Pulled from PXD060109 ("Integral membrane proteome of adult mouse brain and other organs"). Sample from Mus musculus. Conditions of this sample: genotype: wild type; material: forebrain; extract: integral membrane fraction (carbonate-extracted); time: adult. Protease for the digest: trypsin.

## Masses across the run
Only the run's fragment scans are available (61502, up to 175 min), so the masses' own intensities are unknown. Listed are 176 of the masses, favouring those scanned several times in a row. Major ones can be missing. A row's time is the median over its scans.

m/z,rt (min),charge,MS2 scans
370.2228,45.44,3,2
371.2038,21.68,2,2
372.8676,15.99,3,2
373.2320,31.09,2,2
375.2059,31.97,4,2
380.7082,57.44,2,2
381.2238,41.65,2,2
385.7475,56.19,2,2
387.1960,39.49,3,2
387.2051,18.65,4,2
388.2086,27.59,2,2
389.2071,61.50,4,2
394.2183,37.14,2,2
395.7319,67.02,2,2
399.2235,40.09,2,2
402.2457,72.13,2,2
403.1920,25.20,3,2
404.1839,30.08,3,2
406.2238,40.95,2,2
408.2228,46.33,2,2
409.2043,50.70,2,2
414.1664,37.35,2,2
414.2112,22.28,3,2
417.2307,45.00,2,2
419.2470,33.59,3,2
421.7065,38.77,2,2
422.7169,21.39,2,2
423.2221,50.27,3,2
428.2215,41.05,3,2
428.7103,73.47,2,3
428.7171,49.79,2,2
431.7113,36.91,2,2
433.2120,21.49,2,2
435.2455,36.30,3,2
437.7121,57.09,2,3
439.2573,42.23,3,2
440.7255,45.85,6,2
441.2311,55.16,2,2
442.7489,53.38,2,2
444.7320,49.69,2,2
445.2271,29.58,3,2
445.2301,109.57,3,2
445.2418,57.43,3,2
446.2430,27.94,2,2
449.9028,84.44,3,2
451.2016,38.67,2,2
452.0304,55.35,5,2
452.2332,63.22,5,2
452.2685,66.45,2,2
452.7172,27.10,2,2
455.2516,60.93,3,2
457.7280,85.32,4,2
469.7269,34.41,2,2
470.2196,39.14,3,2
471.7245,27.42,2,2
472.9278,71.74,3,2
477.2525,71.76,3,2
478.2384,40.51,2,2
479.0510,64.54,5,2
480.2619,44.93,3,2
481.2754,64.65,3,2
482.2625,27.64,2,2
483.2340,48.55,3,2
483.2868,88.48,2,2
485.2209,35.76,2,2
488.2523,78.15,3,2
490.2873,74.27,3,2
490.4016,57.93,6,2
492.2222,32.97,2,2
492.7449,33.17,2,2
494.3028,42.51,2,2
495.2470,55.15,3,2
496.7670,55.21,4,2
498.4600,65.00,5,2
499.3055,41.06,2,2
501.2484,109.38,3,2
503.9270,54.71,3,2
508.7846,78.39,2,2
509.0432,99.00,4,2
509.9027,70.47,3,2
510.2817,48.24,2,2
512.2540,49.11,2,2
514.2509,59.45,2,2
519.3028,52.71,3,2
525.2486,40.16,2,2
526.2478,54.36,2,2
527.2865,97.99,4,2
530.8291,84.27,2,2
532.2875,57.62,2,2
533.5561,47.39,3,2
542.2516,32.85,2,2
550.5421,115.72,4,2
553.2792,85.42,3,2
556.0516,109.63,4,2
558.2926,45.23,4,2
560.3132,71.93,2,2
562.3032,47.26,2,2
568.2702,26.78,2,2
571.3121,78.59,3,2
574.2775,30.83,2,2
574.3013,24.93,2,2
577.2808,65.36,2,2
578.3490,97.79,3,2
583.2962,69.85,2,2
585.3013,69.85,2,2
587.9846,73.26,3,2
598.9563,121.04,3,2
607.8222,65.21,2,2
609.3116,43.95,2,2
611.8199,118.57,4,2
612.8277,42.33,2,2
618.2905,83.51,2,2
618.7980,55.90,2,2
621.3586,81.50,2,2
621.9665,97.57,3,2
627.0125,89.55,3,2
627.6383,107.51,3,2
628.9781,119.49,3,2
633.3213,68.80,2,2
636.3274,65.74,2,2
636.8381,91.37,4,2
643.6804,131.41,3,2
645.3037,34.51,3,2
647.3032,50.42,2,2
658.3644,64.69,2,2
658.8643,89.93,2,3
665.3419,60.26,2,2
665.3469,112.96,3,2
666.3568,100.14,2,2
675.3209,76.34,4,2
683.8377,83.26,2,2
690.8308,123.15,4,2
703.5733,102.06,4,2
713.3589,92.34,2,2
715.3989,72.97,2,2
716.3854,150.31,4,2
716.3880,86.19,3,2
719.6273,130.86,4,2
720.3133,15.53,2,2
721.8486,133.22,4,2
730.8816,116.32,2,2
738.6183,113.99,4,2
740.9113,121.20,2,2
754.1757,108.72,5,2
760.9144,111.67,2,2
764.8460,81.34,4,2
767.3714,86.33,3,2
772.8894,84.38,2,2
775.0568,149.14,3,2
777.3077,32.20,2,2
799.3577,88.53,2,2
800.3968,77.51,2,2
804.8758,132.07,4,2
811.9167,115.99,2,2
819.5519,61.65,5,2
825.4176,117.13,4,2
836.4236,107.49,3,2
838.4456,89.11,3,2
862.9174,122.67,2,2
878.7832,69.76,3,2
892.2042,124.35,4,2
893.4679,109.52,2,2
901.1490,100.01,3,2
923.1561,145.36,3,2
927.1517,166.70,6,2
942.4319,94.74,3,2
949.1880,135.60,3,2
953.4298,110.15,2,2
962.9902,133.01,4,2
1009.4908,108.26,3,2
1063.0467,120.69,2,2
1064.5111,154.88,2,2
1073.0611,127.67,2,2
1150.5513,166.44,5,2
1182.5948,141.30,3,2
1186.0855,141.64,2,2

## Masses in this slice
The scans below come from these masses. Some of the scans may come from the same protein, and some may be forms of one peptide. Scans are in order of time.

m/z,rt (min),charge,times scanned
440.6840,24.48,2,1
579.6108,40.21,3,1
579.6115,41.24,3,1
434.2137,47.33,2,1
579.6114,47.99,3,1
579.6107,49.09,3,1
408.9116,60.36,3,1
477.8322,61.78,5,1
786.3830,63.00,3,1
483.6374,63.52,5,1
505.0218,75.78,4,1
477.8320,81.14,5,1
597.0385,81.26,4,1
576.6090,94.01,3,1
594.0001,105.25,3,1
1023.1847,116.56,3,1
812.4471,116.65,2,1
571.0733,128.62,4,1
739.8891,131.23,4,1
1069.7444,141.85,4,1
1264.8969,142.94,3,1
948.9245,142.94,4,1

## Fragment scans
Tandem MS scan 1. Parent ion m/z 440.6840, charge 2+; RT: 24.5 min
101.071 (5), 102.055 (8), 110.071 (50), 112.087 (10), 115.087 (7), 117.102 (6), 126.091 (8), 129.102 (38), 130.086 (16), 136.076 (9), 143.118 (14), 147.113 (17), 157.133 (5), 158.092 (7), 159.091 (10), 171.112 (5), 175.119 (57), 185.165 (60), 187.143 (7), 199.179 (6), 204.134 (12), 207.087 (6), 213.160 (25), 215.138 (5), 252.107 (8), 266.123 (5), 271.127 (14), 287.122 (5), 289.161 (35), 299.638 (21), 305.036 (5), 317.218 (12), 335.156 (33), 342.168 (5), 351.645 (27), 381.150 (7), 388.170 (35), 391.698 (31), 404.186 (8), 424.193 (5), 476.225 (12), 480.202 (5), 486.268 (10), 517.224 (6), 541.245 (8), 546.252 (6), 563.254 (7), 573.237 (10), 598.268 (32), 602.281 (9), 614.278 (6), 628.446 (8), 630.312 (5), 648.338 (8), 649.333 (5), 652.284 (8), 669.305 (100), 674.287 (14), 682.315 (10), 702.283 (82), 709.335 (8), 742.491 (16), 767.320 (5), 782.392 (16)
Likeliest peptide: no peptide assigned

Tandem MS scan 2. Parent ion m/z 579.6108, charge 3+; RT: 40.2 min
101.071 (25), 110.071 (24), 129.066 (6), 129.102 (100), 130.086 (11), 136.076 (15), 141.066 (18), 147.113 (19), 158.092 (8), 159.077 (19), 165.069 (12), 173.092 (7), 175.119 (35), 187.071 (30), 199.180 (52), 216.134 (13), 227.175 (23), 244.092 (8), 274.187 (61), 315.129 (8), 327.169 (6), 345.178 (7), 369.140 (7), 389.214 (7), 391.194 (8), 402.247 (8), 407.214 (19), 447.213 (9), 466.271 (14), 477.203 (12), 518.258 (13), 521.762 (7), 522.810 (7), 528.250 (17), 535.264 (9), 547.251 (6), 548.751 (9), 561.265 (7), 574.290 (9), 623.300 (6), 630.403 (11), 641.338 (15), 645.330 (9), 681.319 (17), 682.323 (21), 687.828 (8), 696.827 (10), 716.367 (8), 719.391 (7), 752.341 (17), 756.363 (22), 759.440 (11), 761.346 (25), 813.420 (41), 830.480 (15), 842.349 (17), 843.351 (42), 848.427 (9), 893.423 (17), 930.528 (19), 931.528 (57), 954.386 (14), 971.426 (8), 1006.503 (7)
Likeliest peptide: SKEEQELHDIHS(+27.99)TR
Confidence: possible
Runners-up: SKEEQELHDIHST(+27.99)R - unlikely
Localization is not certain.
Peak annotations for the first candidate:
imm. Q	101.071
imm. H	110.071
y1-NH3	158.092
b3^2	173.092
y1	175.119
b2	216.134
b3-H2O	327.169
b3	345.178
y3	391.194
y7^2	447.213
y4	528.250
b9^2	548.751
y10-H2O^2	623.300
y5	641.338
y11-H2O^2	687.828
y11^2	696.827
y12-H2O^2	752.341
y6	756.363
y12^2	761.346
y7	893.423
y8	1006.503

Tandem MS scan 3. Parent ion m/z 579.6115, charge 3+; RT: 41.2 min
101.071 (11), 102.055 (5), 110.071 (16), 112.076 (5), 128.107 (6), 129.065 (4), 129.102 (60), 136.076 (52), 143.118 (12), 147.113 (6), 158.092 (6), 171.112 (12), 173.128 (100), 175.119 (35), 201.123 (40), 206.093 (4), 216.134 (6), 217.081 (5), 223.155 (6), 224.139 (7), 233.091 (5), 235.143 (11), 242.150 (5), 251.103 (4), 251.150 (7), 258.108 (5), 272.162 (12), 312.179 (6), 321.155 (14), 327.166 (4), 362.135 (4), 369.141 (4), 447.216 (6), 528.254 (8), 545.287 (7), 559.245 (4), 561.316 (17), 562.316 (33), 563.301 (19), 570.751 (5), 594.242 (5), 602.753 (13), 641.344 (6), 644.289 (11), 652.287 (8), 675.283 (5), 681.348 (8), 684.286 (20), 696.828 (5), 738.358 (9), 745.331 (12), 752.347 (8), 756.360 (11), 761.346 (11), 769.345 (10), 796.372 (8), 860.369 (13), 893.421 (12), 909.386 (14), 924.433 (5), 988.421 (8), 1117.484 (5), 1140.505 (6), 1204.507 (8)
Likeliest peptide: SKEEQELHDIHS(+27.99)TR
Confidence: possible
Runners-up: SKEEQELHDIHST(+27.99)R - unlikely
Localization is not certain.
Peak annotations for the first candidate:
imm. Q	101.071
imm. E	102.055
imm. H	110.071
y1-NH3	158.092
y1	175.119
b2	216.134
b3-H2O	327.166
y7^2	447.216
y4	528.254
y5	641.344
y11^2	696.828
y6-H2O	738.358
y12-H2O^2	752.347
y6	756.360
y12^2	761.346
y7	893.421

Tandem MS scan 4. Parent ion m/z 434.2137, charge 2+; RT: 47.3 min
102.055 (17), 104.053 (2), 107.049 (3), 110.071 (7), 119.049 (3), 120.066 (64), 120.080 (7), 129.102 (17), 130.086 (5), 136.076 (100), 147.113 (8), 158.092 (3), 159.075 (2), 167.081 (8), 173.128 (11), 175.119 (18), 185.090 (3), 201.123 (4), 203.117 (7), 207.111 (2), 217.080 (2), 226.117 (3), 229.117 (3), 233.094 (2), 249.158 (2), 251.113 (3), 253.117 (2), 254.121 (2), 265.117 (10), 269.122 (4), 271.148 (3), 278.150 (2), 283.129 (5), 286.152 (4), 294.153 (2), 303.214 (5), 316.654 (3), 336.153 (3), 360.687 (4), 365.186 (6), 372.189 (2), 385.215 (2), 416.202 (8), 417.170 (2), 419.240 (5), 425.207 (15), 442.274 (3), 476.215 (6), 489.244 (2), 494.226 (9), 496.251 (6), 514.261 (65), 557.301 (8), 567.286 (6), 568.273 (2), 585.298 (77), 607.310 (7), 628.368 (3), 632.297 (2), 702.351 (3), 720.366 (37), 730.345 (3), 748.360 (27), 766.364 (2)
Likeliest peptide: ERLN(+0.98)AYT
Confidence: probable
Runners-up: none close
Peak annotations:
a1	102.055
y1	120.066
imm. Y	136.076
int. LN(+0.98)-CO	201.123
int. LN(+0.98)	229.117
y2-H2O	265.117
b2-NH3	269.122
y2	283.129
b2	286.152
y3-H2O	336.153
y6-H2O^2	360.687
precursor-H2O^2	425.207
b4-H2O	496.251
b4	514.261
a5	557.301
b5-H2O	567.286
b5-NH3	568.273
b5	585.298
y6-H2O	720.366
b6-H2O	730.345
b6	748.360

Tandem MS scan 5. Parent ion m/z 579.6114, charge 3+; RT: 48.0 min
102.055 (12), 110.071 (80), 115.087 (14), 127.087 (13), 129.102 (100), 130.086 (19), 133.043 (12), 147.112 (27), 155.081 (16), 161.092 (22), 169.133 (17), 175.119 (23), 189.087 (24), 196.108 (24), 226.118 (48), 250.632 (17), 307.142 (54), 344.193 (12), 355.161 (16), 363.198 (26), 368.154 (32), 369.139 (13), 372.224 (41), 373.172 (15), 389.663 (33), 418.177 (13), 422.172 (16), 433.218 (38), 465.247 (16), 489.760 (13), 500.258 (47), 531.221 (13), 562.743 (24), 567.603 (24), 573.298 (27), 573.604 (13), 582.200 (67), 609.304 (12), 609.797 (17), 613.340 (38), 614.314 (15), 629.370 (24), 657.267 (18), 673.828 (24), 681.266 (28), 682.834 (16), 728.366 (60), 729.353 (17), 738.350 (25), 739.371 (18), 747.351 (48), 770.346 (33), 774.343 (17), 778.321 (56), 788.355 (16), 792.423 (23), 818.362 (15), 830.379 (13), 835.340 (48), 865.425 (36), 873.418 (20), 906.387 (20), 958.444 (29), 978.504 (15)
Likeliest peptide: (+27.99)-SKEEQELHDIHSTR
Confidence: likely
Runners-up: S(+27.99)KEEQELHDIHSTR - unlikely
Localization is not certain.
Peak annotations for the first candidate:
imm. E	102.055
imm. H	110.071
y1	175.119
b2-H2O	226.118
y4^2	250.632
b3-H2O	355.161
y3	363.198
b3	373.172
y7^2	433.218
y8^2	489.760
y4	500.258
b9^2	562.743
precursor-H2O^3	573.604
y10-H2O^2	609.304
y10-NH3^2	609.797
y5	613.340
y11-H2O^2	673.828
y11^2	682.834
y6	728.366
y12-H2O^2	738.350
y12^2	747.351
y7	865.425
y8	978.504

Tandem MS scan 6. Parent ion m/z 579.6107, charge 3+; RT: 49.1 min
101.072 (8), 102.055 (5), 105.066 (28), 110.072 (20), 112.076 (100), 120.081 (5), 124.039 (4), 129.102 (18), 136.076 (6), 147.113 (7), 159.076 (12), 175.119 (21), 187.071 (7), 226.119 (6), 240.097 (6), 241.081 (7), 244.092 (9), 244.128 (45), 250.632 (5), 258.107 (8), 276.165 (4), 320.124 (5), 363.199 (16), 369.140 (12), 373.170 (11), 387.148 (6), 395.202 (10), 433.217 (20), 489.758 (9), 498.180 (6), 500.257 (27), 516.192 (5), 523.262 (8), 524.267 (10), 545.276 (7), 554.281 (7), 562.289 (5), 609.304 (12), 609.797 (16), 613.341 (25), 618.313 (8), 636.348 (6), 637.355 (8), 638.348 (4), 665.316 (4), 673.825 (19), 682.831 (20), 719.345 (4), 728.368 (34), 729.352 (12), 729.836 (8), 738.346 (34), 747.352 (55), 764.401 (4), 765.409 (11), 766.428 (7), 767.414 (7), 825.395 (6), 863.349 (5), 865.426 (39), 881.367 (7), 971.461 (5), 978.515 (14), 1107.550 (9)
Likeliest peptide: SK(+27.99)EEQELHDIHSTR
Confidence: probable
Runners-up: none close
Peak annotations:
imm. Q	101.072
imm. E	102.055
imm. H	110.072
y1	175.119
b2-H2O	226.119
int. EQ-H2O	240.097
b2	244.128
y4^2	250.632
int. EQ	258.107
y2	276.165
y3	363.199
int. EEQ-H2O	369.140
b3	373.170
int. EEQ	387.148
y7^2	433.217
y8^2	489.758
y4	500.257
int. EEQE	516.192
y9-H2O^2	545.276
y9^2	554.281
y10-H2O^2	609.304
y10-NH3^2	609.797
y5	613.341
y10^2	618.313
y11-H2O^2	673.825
y11^2	682.831
y6	728.368
y12-H2O^2	738.346
y12^2	747.352
y13^2	825.395
y7	865.426
y8	978.515
y9	1107.550

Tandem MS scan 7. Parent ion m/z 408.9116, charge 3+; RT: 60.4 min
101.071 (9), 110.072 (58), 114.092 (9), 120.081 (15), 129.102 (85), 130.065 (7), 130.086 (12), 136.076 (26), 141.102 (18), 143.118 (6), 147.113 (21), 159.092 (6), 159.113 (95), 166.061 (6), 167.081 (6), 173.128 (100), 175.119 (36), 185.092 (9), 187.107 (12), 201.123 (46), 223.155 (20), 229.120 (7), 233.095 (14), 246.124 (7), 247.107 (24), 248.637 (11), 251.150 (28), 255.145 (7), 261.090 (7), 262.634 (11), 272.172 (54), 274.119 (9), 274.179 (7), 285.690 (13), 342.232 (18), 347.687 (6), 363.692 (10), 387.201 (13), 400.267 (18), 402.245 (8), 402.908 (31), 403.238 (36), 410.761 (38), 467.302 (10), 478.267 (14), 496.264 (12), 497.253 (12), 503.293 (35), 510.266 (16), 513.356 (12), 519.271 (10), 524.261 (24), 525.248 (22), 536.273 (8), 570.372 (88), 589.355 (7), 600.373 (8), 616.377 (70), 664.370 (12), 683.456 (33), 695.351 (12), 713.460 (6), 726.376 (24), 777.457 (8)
Likeliest peptide: QYLHIGLKPR
Confidence: confident
Runners-up: none close
Peak annotations:
a1	101.071
imm. H	110.072
imm. Y	136.076
y1	175.119
int. LH-CO	223.155
int. LH	251.150
y2-NH3	255.145
b4-H2O^2	262.634
y2	272.172
b2-H2O	274.119
y7^3	274.179
y5^2	285.690
y6^2	342.232
b6-H2O^2	347.687
b3-H2O	387.201
y3	400.267
y7-NH3^2	402.245
precursor-H2O^3	402.908
precursor-NH3^3	403.238
y7^2	410.761
y8^2	467.302
y4	513.356
b4-H2O	524.261
b4-NH3	525.248
y5	570.372
y6	683.456
b6-NH3	695.351

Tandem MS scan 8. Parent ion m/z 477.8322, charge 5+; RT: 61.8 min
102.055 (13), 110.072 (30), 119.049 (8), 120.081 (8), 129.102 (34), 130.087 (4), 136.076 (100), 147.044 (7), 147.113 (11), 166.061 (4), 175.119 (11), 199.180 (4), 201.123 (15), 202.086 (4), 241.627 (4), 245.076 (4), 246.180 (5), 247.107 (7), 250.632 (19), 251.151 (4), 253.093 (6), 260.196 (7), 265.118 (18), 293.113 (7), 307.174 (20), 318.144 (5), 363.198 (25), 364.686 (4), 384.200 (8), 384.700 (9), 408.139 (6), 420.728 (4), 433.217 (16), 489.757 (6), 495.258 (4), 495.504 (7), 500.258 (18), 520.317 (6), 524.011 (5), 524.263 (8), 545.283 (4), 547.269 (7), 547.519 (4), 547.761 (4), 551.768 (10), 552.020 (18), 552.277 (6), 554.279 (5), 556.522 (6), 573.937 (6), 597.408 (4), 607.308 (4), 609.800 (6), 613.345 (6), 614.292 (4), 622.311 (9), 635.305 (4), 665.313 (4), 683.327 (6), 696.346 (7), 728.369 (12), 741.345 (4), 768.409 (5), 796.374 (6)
Likeliest peptide: YEDIKS(+27.99)KEEQELHDIHSTR
Confidence: possible
Runners-up: YEDIK(+27.99)SKEEQELHDIHSTR - unlikely; YEDIKSK(+27.99)EEQELHDIHSTR - unlikely
Localization is not certain.
Peak annotations for the first candidate:
imm. E	102.055
imm. H	110.072
imm. Y	136.076
y1	175.119
y4-H2O^2	241.627
int. ED	245.076
y4^2	250.632
int. LH	251.151
int. HD	253.093
a2	265.118
b2	293.113
y5^2	307.174
y3	363.198
y6^2	364.686
b3	408.139
y7^2	433.217
y8^2	489.757
y4	500.258
y9^2	554.279
y10-NH3^2	609.800
y5	613.345
y15^3	622.311
y6	728.369

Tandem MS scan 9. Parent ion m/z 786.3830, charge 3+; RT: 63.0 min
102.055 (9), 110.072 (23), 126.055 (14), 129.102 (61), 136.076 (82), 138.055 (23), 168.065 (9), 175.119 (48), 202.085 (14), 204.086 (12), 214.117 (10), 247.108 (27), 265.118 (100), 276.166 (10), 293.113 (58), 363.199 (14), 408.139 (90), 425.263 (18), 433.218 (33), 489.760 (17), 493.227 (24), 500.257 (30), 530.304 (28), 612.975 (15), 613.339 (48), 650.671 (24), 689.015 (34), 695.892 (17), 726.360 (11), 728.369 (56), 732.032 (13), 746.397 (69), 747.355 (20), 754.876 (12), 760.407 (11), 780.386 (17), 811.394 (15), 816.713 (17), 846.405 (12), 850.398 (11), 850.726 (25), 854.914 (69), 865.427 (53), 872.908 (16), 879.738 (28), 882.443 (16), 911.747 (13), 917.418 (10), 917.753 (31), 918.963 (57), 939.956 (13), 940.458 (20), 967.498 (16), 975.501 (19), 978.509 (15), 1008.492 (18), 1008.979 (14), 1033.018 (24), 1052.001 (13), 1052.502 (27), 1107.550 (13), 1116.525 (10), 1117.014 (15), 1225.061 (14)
Against scan 6, the neutral mass is about 620.32 Da heavier. The peaks in common include that scan's y5, y6, y7, y7^2, y8, y8^2, y9 and y12^2.
Likeliest peptide: YEDIKSKEEQELHDIHSTR
Confidence: confident
Runners-up: none close
Peak annotations:
imm. E	102.055
imm. H	110.072
imm. Y	136.076
y1	175.119
a2	265.118
y2	276.166
b2	293.113
y3	363.199
b3	408.139
y7^2	433.218
y8^2	489.760
y4	500.257
y5	613.339
y16^3	650.671
y17^3	689.015
y6	728.369
y18^3	732.032
y12^2	747.355
precursor-H2O^3	780.386
y13^2	811.394
y14-NH3^2	846.405
y14^2	854.914
y7	865.427
b14^2	872.908
y15^2	918.963
y16^2	975.501
y8	978.509
y17^2	1033.018
y9	1107.550

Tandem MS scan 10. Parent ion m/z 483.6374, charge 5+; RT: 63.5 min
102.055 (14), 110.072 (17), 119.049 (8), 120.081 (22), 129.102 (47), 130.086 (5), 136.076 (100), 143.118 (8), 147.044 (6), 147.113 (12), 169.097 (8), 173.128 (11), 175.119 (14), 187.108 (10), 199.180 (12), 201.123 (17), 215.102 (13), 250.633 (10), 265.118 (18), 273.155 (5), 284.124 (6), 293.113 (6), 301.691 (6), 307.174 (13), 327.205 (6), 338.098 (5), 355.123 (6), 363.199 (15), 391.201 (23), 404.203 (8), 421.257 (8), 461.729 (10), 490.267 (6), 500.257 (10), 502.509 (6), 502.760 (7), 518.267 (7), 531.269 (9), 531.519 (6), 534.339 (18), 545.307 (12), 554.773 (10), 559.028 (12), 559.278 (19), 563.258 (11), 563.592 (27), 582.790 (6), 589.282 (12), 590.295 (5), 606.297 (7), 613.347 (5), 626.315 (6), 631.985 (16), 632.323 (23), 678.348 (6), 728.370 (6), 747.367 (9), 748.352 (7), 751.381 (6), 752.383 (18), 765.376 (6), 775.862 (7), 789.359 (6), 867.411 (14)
Against scan 9, this peptide measures about 57.02 Da heavier. Shared peaks include that scan's b2, y1, y3, y4, y5 and y6. Shifted by that mass, divided by the ion's charge: that scan's y7^2 to 461.729, y8^2 to 518.267, y12^2 to 775.862.
Likeliest peptide: YEDIKSKEEQELH(+57.02)DIHSTR
Confidence: probable
Runners-up: none close
Peak annotations:
imm. E	102.055
imm. H	110.072
imm. Y	136.076
y1	175.119
y4^2	250.633
a2	265.118
b2	293.113
y5^2	307.174
y3	363.199
y7^2	461.729
y4	500.257
y8^2	518.267
y9^2	582.790
y14^3	589.282
y5	613.347
y15^3	631.985
y15^3 13C	632.323
y6	728.370
y12^2	775.862

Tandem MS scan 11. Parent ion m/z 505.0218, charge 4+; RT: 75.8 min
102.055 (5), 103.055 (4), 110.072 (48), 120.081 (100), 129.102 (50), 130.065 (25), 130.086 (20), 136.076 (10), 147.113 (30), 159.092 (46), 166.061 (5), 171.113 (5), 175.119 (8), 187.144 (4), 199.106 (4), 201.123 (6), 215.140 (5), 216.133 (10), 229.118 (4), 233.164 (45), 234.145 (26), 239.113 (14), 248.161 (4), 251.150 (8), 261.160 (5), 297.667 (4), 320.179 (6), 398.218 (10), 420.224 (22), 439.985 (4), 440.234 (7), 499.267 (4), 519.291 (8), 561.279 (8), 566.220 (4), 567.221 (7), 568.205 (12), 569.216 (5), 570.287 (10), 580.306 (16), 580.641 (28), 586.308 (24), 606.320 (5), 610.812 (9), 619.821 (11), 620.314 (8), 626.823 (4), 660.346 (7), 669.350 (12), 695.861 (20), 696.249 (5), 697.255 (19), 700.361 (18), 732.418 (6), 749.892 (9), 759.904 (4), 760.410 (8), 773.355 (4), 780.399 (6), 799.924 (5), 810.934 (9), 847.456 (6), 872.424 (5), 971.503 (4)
Likeliest peptide: FIHTKPNRFEEVVWSK
Confidence: confident
Runners-up: none close
Peak annotations:
imm. E	102.055
imm. H	110.072
imm. F	120.081
y1-H2O	129.102
y1-NH3	130.086
y1	147.113
imm. W	159.092
int. EV-CO	201.123
y2-H2O	216.133
int. EV	229.118
a2	233.164
y2	234.145
int. HT	239.113
int. IH	251.150
b2	261.160
b3	398.218
y3	420.224
y14^4	439.985
y14^4 13C	440.234
b4	499.267
y4	519.291
y14^3	586.308
y11^2	695.861
b11^2	700.361
b12^2	749.892
y12^2	759.904
int. PNRFEE	773.355

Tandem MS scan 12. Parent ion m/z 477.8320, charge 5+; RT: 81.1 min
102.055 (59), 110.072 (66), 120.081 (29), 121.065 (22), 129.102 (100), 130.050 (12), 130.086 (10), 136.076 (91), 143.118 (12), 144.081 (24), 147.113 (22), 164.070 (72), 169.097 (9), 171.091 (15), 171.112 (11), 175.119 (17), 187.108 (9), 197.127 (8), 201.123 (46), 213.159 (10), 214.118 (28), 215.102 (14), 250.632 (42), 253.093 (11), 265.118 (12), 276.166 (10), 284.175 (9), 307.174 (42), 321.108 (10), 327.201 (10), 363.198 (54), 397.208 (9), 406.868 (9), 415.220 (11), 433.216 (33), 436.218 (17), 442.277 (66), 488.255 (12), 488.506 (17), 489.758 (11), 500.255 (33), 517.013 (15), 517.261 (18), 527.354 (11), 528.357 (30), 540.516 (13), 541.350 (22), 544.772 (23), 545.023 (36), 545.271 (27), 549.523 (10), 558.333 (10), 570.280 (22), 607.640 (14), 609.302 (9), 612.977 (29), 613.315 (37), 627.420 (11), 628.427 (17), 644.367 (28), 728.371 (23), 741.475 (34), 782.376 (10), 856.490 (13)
Compared with scan 9, this peptide measures about 28.00 Da heavier. The peaks in common include that scan's y1, y2, y3, y4, y6, y7^2 and y8^2. Moved by the same mass: scan 9's b2 to 321.108.
Likeliest peptide: (+27.99)-YEDIKSKEEQELHDIHSTR
Confidence: likely
Runners-up: none close
Peak annotations:
imm. E	102.055
imm. H	110.072
imm. Y	136.076
a1	164.070
y1	175.119
y4^2	250.632
y2	276.166
y5^2	307.174
b2	321.108
y3	363.198
y7^2	433.216
y8^2	489.758
y4	500.255
y9-H2O^2	545.271
y14^3	570.280
y10-H2O^2	609.302
y15^3	612.977
y15^3 13C	613.315
y6	728.371

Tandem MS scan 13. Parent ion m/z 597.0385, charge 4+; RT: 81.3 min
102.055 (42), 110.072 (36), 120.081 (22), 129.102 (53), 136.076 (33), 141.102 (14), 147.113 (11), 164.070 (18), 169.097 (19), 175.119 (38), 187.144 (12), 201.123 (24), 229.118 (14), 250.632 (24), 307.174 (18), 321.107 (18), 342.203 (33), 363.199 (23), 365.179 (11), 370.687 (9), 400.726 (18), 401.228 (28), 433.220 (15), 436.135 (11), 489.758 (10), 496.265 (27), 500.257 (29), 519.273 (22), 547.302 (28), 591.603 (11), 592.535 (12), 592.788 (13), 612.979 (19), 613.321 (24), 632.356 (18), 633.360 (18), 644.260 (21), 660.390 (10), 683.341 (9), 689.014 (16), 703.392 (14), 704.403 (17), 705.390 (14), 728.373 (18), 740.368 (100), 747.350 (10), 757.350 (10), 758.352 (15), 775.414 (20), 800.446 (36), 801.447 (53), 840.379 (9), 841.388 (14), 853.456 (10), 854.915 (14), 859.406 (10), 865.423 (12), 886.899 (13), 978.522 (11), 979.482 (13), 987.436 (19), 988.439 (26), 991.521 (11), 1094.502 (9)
Compared with scan 9, the neutral mass is about 28.00 Da heavier. The peaks in common include that scan's y6, y7, y7^2, y8, y8^2, y12^2, y14^2 and y17^3. Moved by the same mass, divided by the ion's charge: scan 9's b2 to 321.107, b3 to 436.135, b14^2 to 886.899.
Likeliest peptide: (+27.99)-YEDIKSKEEQELHDIHSTR
Confidence: likely
Runners-up: none close
Peak annotations:
imm. E	102.055
imm. H	110.072
imm. Y	136.076
a1	164.070
y1	175.119
y4^2	250.632
y5^2	307.174
b2	321.107
y3	363.199
y7^2	433.220
b3	436.135
y8^2	489.758
y4	500.257
b14^3	591.603
precursor-H2O^4	592.535
precursor-NH3^4	592.788
y15^3	612.979
y17^3	689.014
y6	728.373
y12^2	747.350
y14^2	854.915
y7	865.423
b14^2	886.899
y8	978.522

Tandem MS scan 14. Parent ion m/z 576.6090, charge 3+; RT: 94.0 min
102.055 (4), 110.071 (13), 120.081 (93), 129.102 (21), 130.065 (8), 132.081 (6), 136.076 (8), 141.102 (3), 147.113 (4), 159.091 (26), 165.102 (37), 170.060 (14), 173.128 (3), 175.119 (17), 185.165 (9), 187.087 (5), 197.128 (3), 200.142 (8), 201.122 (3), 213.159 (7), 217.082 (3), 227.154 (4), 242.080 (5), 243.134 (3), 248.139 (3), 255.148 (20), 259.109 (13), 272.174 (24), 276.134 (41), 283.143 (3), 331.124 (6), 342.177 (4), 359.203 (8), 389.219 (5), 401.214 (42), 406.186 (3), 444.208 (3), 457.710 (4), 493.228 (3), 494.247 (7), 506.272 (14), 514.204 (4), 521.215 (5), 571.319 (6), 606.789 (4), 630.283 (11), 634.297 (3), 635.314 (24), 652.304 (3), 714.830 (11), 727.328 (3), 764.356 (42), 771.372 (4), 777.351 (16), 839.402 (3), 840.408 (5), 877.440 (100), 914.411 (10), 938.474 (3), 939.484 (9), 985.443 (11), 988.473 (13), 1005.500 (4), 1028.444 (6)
Likeliest peptide: WLSENIAHFGGDPER
Confidence: confident
Runners-up: none close
Peak annotations:
imm. E	102.055
imm. H	110.071
imm. F	120.081
imm. W	159.091
y1	175.119
a2	272.174
int. SEN	331.124
a3	359.203
y3	401.214
int. LSEN	444.208
y8^2	457.710
y9^2	493.228
b11^2	606.789
b5	630.283
y13^2	714.830
y14^2	771.372
y7	777.351
y8	914.411
y9	985.443
Likely co-fragmented peptide: FQLEEFSPR (2+), giving b2 276.134, b3 389.219, y4 506.272, y5 635.314, y6 764.356, y7 877.440, y8 1005.500

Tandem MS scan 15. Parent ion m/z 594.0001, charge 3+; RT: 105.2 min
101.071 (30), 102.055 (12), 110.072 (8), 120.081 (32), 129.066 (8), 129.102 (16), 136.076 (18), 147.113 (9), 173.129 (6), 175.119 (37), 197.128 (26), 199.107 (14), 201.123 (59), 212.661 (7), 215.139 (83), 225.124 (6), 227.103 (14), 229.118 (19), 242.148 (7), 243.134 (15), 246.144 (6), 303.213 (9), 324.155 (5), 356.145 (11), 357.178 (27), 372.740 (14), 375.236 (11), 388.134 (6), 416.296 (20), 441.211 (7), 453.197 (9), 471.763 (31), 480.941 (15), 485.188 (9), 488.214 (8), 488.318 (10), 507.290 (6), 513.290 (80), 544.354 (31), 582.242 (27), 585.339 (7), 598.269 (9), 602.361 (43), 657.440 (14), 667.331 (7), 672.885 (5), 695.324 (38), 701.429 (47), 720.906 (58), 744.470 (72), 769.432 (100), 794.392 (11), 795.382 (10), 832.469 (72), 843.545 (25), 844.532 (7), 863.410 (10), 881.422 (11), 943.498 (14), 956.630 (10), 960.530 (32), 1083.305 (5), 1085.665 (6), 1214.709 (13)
Likeliest peptide: ELPPEEELVSLQLKR
Confidence: confident
Runners-up: none close
Peak annotations:
imm. Q	101.071
a1	102.055
int. SL-CO	173.129
y1	175.119
int. PE-CO	199.107
int. SL	201.123
a2	215.139
b2-H2O	225.124
int. PE	227.103
int. LQ	242.148
b2	243.134
y2	303.213
int. PPE	324.155
int. PEE	356.145
y6^2	372.740
int. EEE	388.134
y3	416.296
int. PPEE	453.197
y12^3	480.941
int. PEEE	485.188
y13^3	513.290
y4	544.354
int. PPEEE	582.242
int. PEEEL	598.269
y5	657.440
a6	667.331
b6	695.324
y12^2	720.906
y6	744.470
y13^2	769.432
y7	843.545
y8	956.630
y9	1085.665
y10	1214.709
Likely co-fragmented peptide: DLQMVNISLR (2+), giving b2 229.118, b3 357.178, y3 375.236, b4 488.214, y4 488.318, y5 602.361, y6 701.429, y7 832.469, y8 960.530

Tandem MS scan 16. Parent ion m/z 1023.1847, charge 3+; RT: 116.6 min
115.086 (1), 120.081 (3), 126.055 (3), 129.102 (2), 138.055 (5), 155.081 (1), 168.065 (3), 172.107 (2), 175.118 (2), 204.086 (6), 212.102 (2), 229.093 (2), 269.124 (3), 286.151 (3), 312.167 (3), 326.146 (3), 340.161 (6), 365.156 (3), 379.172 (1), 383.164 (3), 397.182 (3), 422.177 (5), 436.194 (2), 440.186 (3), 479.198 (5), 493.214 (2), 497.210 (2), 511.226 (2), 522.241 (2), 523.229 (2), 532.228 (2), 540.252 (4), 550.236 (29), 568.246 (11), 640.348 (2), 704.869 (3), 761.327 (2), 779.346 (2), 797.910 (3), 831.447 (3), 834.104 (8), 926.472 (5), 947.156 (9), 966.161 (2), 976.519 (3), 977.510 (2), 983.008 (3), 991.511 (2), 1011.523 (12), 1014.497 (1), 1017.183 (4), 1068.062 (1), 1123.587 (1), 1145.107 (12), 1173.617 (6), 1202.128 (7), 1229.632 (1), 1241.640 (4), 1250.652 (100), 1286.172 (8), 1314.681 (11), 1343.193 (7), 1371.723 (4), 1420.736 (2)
Likeliest peptide: GGGGPGGGAPGGPGLGLGSLGEERFPVVNTAYGR
Confidence: confident
Runners-up: none close
Peak annotations:
imm. F	120.081
int. GP	155.081
y1	175.118
int. GGP	212.102
b4	229.093
int. GGGP	269.124
int. ER	286.151
b5	326.146
int. PGGGA	340.161
b6-H2O	365.156
b6	383.164
b7-H2O	422.177
b7	440.186
b8-H2O	479.198
b8	497.210
a9	540.252
b9-H2O	550.236
b9	568.246
y11^2	640.348
y12^2	704.869
b12-H2O	761.327
b12	779.346
y14^2	797.910
y17^2	926.472
y31^3	966.161
y9	976.519
y18^2	983.008
y19^2	1011.523
precursor-H2O^3	1017.183
y20^2	1068.062
y10	1123.587
y22^2	1145.107
y23^2	1173.617
y24^2	1202.128
y25-H2O^2	1241.640
y25^2	1250.652
y26^2	1286.172
y27^2	1314.681
y28^2	1343.193

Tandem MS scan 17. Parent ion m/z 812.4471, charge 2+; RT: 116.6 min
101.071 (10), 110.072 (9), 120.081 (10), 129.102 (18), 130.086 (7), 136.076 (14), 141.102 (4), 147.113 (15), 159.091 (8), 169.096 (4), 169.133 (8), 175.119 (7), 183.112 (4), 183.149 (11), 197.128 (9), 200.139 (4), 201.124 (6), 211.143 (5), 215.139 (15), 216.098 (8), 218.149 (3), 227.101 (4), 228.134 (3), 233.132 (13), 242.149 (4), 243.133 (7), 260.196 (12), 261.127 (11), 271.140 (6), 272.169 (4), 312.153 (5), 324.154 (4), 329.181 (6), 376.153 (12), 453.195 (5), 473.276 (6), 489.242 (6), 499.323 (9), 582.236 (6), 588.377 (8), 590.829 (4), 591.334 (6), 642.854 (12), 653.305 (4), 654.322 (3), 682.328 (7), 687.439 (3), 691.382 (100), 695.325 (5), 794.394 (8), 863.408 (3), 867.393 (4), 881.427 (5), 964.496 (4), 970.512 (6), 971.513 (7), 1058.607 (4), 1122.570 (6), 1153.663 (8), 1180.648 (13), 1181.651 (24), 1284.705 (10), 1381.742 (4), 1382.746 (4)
Compared with scan 15, the neutral mass is about 156.10 Da lighter. Recurring here: that scan's b2 and b6. Shifted by that mass, divided by the ion's charge: scan 15's y2 to 147.113 (y1 here), y3 to 260.196 (y2 here), y7 to 687.439 (y6 here), y10 to 1058.607 (y9 here), y12^2 to 642.854 (y11^2 here).
Likeliest peptide: ELPPEEELVSLQLK
Confidence: confident
Runners-up: none close
Peak annotations:
imm. Q	101.071
y1-H2O	129.102
y1-NH3	130.086
y1	147.113
a2	215.139
b2	243.133
y2	260.196
int. PPE	324.154
int. SLQ	329.181
int. PPEE	453.195
int. PPEEE	582.236
y11^2	642.854
y6	687.439
y12^2	691.382
b6	695.325
y9	1058.607
y11	1284.705
y12	1381.742
y12 13C	1382.746

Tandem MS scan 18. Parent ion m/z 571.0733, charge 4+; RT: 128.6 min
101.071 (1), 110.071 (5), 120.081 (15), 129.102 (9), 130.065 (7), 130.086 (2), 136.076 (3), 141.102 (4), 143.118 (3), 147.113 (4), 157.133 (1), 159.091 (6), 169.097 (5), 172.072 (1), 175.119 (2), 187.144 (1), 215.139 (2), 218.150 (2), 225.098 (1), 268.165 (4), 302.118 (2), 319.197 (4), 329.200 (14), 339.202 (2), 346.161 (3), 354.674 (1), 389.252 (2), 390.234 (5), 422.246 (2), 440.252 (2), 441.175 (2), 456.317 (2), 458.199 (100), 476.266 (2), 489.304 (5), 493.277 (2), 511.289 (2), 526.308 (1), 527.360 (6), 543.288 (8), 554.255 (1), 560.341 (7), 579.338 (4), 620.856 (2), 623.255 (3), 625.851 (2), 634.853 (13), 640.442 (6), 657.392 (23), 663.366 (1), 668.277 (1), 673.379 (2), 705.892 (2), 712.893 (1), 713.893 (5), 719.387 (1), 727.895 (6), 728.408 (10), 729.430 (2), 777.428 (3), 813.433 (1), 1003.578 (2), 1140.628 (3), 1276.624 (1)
Likeliest peptide: KTLLALFTDHQWVAPAVATAK
Confidence: confident
Runners-up: none close
Peak annotations:
imm. Q	101.071
imm. H	110.071
imm. F	120.081
y1-H2O	129.102
y1-NH3	130.086
y1	147.113
imm. W	159.091
y2	218.150
int. VAP	268.165
y3	319.197
y7^2	329.200
int. VAPA	339.202
y4	390.234
int. PAVAT	440.252
b4	456.317
y5	489.304
int. PAVATA	511.289
b5	527.360
y6	560.341
b11-H2O^2	625.851
b11^2	634.853
b6	640.442
y7	657.392
b12-NH3^2	719.387
b12^2	727.895
b13^2	777.428
b9	1003.578
b10	1140.628

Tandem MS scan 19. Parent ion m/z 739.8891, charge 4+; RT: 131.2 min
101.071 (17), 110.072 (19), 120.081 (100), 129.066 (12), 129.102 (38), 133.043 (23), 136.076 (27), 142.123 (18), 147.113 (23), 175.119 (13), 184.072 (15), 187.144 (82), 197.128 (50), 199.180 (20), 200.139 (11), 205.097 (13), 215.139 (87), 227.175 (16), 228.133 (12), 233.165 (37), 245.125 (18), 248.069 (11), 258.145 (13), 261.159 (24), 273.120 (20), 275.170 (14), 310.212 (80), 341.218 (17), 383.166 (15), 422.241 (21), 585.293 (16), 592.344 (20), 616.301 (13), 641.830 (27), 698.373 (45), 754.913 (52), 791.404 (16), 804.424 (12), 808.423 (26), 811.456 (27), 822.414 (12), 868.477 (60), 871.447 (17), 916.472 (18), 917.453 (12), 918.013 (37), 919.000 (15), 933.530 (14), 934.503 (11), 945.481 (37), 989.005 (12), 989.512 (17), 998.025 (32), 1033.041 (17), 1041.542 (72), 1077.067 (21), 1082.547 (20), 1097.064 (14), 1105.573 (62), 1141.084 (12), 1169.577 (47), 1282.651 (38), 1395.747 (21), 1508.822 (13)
Likeliest peptide: ITIFGSGAGASC(+57.02)VNLLILSHHSEGLFQK
Confidence: confident
Runners-up: none close
Peak annotations:
imm. Q	101.071
imm. H	110.072
imm. F	120.081
int. GA	129.066
y1-H2O	129.102
imm. C(cam)	133.043
y1	147.113
a2	187.144
b2-H2O	197.128
int. LL-CO	199.180
int. NL-CO	200.139
int. FG	205.097
b2	215.139
int. LL	227.175
int. NL	228.133
int. IF-CO	233.165
int. SC(+57.02)	248.069
y2-NH3	258.145
int. IF	261.159
int. GSGA	273.120
y2	275.170
b3-H2O	310.212
int. NLL	341.218
y3	422.241
y10^2	585.293
y5	592.344
y11^2	641.830
y12^2	698.373
y13^2	754.913
b9	804.424
y7	808.423
y14^2	811.456
y15^2	868.477
y16^2	918.013
y8	945.481
y17-NH3^2	989.512
y17^2	998.025
y18-NH3^2	1033.041
y18^2	1041.542
y19^2	1077.067
y9	1082.547
y20-NH3^2	1097.064
y20^2	1105.573
y21^2	1141.084
y10	1169.577
y11	1282.651
y12	1395.747
y13	1508.822

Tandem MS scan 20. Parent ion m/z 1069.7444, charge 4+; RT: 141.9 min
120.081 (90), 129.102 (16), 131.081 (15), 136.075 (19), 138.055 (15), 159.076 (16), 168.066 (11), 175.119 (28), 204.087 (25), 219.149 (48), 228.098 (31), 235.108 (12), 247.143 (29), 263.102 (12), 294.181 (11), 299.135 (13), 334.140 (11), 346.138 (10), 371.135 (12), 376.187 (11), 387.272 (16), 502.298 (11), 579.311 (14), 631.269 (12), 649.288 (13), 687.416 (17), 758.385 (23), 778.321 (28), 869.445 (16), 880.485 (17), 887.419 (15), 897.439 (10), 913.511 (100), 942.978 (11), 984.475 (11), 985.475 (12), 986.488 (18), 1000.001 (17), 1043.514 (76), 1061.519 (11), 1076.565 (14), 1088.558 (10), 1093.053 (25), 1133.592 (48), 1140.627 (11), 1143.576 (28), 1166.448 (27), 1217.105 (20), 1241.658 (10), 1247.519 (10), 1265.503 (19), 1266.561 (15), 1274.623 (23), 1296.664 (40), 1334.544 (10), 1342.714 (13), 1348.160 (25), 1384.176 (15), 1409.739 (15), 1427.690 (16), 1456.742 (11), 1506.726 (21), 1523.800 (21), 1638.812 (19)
Likeliest peptide: FVEDSAESEDGVSASAFDFTVSNFVDNLYGYPEGKDVLR
Confidence: confident
Runners-up: none close
Peak annotations:
imm. F	120.081
int. SA-CO	131.081
imm. Y	136.075
int. SA	159.076
y1	175.119
a2	219.149
int. FD-CO	235.108
b2	247.143
int. FD	263.102
int. AFD	334.140
b3	376.187
y3	387.272
y4	502.298
b6-H2O	631.269
b6	649.288
y6	687.416
b7	778.321
y15^2	869.445
y8	913.511
y16^2	942.978
y17^2	1000.001
y18^2	1043.514
y9	1076.565
y19^2	1093.053
y10	1133.592
y20^2	1143.576
b11	1166.448
y21^2	1217.105
b12-H2O	1247.519
b12	1265.503
y22^2	1274.623
y11	1296.664
b13-H2O	1334.544
y23^2	1348.160
y12	1409.739
y13	1523.800
y14	1638.812

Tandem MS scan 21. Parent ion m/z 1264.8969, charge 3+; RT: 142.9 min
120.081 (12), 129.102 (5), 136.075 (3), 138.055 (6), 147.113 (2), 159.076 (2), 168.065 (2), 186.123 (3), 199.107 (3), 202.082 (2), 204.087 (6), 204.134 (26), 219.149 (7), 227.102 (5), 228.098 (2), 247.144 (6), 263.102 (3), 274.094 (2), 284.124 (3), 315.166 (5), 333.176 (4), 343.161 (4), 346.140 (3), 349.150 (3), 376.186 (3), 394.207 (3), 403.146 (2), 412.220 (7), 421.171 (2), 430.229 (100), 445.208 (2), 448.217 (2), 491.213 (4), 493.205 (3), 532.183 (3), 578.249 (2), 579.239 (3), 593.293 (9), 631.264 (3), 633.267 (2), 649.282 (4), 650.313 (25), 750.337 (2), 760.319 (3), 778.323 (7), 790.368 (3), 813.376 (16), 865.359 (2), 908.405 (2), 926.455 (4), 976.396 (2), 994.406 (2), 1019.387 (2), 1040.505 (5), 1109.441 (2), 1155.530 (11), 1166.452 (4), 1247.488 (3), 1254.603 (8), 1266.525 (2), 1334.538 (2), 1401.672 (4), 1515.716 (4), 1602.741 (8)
Compared with scan 20, this peptide measures about 483.28 Da lighter. Shared peaks include that scan's b2, b3, b6, b7 and b11. Moved by the same mass: scan 20's y6 to 204.134 (y2 here), y8 to 430.229 (y4 here), y9 to 593.293 (y5 here), y10 to 650.313 (y6 here), y11 to 813.376 (y7 here).
Likeliest peptide: FVEDSAESEDGVSASAFDFTVSNFVDNLYGYPEGK
Confidence: confident
Runners-up: none close
Peak annotations:
imm. F	120.081
y1-H2O	129.102
imm. Y	136.075
y1	147.113
int. SA	159.076
y2-H2O	186.123
int. PE-CO	199.107
int. SN	202.082
y2	204.134
a2	219.149
int. PE	227.102
b2	247.144
int. FD	263.102
int. PEG	284.124
y3-H2O	315.166
y3	333.176
int. DNL	343.161
int. SNF	349.150
b3	376.186
int. EDSA	403.146
y4-H2O	412.220
int. SAFD	421.171
y4	430.229
int. VSNF	448.217
b4	491.213
b5	578.249
y5	593.293
b6-H2O	631.264
b6	649.282
y6	650.313
b7-H2O	760.319
b7	778.323
y7	813.376
b8	865.359
y8	926.455
b9-H2O	976.396
b9	994.406
y9	1040.505
y10	1155.530
b11	1166.452
y11	1254.603
b13-H2O	1334.538
y12	1401.672
y13	1515.716
y14	1602.741

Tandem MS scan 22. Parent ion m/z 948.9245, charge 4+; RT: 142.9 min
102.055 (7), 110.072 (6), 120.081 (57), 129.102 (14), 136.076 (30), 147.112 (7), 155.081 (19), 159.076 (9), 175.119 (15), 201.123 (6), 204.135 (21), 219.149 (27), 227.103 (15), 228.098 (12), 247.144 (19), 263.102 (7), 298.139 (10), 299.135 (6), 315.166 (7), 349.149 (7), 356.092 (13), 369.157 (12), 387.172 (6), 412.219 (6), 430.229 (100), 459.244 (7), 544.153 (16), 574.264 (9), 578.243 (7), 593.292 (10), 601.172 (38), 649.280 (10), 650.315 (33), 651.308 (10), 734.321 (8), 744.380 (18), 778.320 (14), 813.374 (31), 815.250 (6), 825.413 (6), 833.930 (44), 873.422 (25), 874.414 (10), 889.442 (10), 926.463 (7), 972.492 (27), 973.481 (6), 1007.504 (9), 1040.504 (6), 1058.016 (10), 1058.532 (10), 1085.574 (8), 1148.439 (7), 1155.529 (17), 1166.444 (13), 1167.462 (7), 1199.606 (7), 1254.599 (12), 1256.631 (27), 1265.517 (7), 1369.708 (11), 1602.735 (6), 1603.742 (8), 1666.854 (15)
The same neutral mass as scan 21, at another charge and at about the same time. The peaks in common include that scan's y5, y6, y7, y8, y9, y10, y11 and y14.
Likeliest peptide: FVEDSAESEDGVSASAFDFTVSNFVDNLYGYPEGK
Confidence: confident
Runners-up: none close
Peak annotations:
imm. E	102.055
imm. F	120.081
y1-H2O	129.102
imm. Y	136.076
y1	147.112
int. SA	159.076
int. TV	201.123
y2	204.135
a2	219.149
int. PE	227.103
b2	247.144
int. FD	263.102
y3-H2O	315.166
int. SNF	349.149
y4-H2O	412.219
y4	430.229
b5	578.243
y5	593.292
b6	649.280
y6	650.315
b7	778.320
y7	813.374
y8	926.463
y9	1040.504
b11-H2O	1148.439
y10	1155.529
b11	1166.444
y11	1254.599
b12	1265.517
y14	1602.735
y14 13C	1603.742

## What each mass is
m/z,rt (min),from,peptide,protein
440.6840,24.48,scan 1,not assigned,-
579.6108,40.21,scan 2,SKEEQELHDIHS(+27.99)TR (site uncertain),Gpm6a
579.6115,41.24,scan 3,SKEEQELHDIHS(+27.99)TR (site uncertain),Gpm6a
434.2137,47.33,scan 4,ERLN(+0.98)AYT,Gpm6a
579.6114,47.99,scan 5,(+27.99)-SKEEQELHDIHSTR (site uncertain),Gpm6a
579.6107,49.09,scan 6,SK(+27.99)EEQELHDIHSTR,Gpm6a
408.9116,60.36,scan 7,QYLHIGLKPR,Nlgn2
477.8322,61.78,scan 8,YEDIKS(+27.99)KEEQELHDIHSTR (site uncertain),Gpm6a
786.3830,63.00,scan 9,YEDIKSKEEQELHDIHSTR,Gpm6a
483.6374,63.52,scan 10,YEDIKSKEEQELH(+57.02)DIHSTR,Gpm6a
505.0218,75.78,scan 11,FIHTKPNRFEEVVWSK,Nlgn2
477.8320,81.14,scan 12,(+27.99)-YEDIKSKEEQELHDIHSTR (uncertain),"Gpm6a, if the peptide is right"
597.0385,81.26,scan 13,(+27.99)-YEDIKSKEEQELHDIHSTR (uncertain),"Gpm6a, if the peptide is right"
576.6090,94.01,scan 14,WLSENIAHFGGDPER,Nlgn2
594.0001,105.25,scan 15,ELPPEEELVSLQLKR,Nlgn2
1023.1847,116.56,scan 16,GGGGPGGGAPGGPGLGLGSLGEERFPVVNTAYGR,Nlgn2
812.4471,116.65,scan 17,ELPPEEELVSLQLK,Nlgn2
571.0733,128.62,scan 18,KTLLALFTDHQWVAPAVATAK,Nlgn2
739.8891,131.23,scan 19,ITIFGSGAGASC(+57.02)VNLLILSHHSEGLFQK,Nlgn2
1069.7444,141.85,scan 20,FVEDSAESEDGVSASAFDFTVSNFVDNLYGYPEGKDVLR,Nlgn2
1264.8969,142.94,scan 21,FVEDSAESEDGVSASAFDFTVSNFVDNLYGYPEGK,Nlgn2
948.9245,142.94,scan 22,FVEDSAESEDGVSASAFDFTVSNFVDNLYGYPEGK,Nlgn2

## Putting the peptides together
- Scans 2, 3, 4, 5, 6, 8, 9 and 10: 3 peptides of Neuronal membrane glycoprotein M6-a (Gpm6a, P35802). These scans cover residues 251-269 and 272-278 of its 278 residues. Scans 12 and 13 may belong here too.
- Scans 7, 11, 14, 15, 16, 17, 18, 19, 20, 21 and 22: 10 peptides of Neuroligin-2 (Nlgn2, Q69ZK9). These scans cover residues 17-50, 244-286, 390-428, 449-469, 557-572, 579-588 and 736-750 of its 836 residues.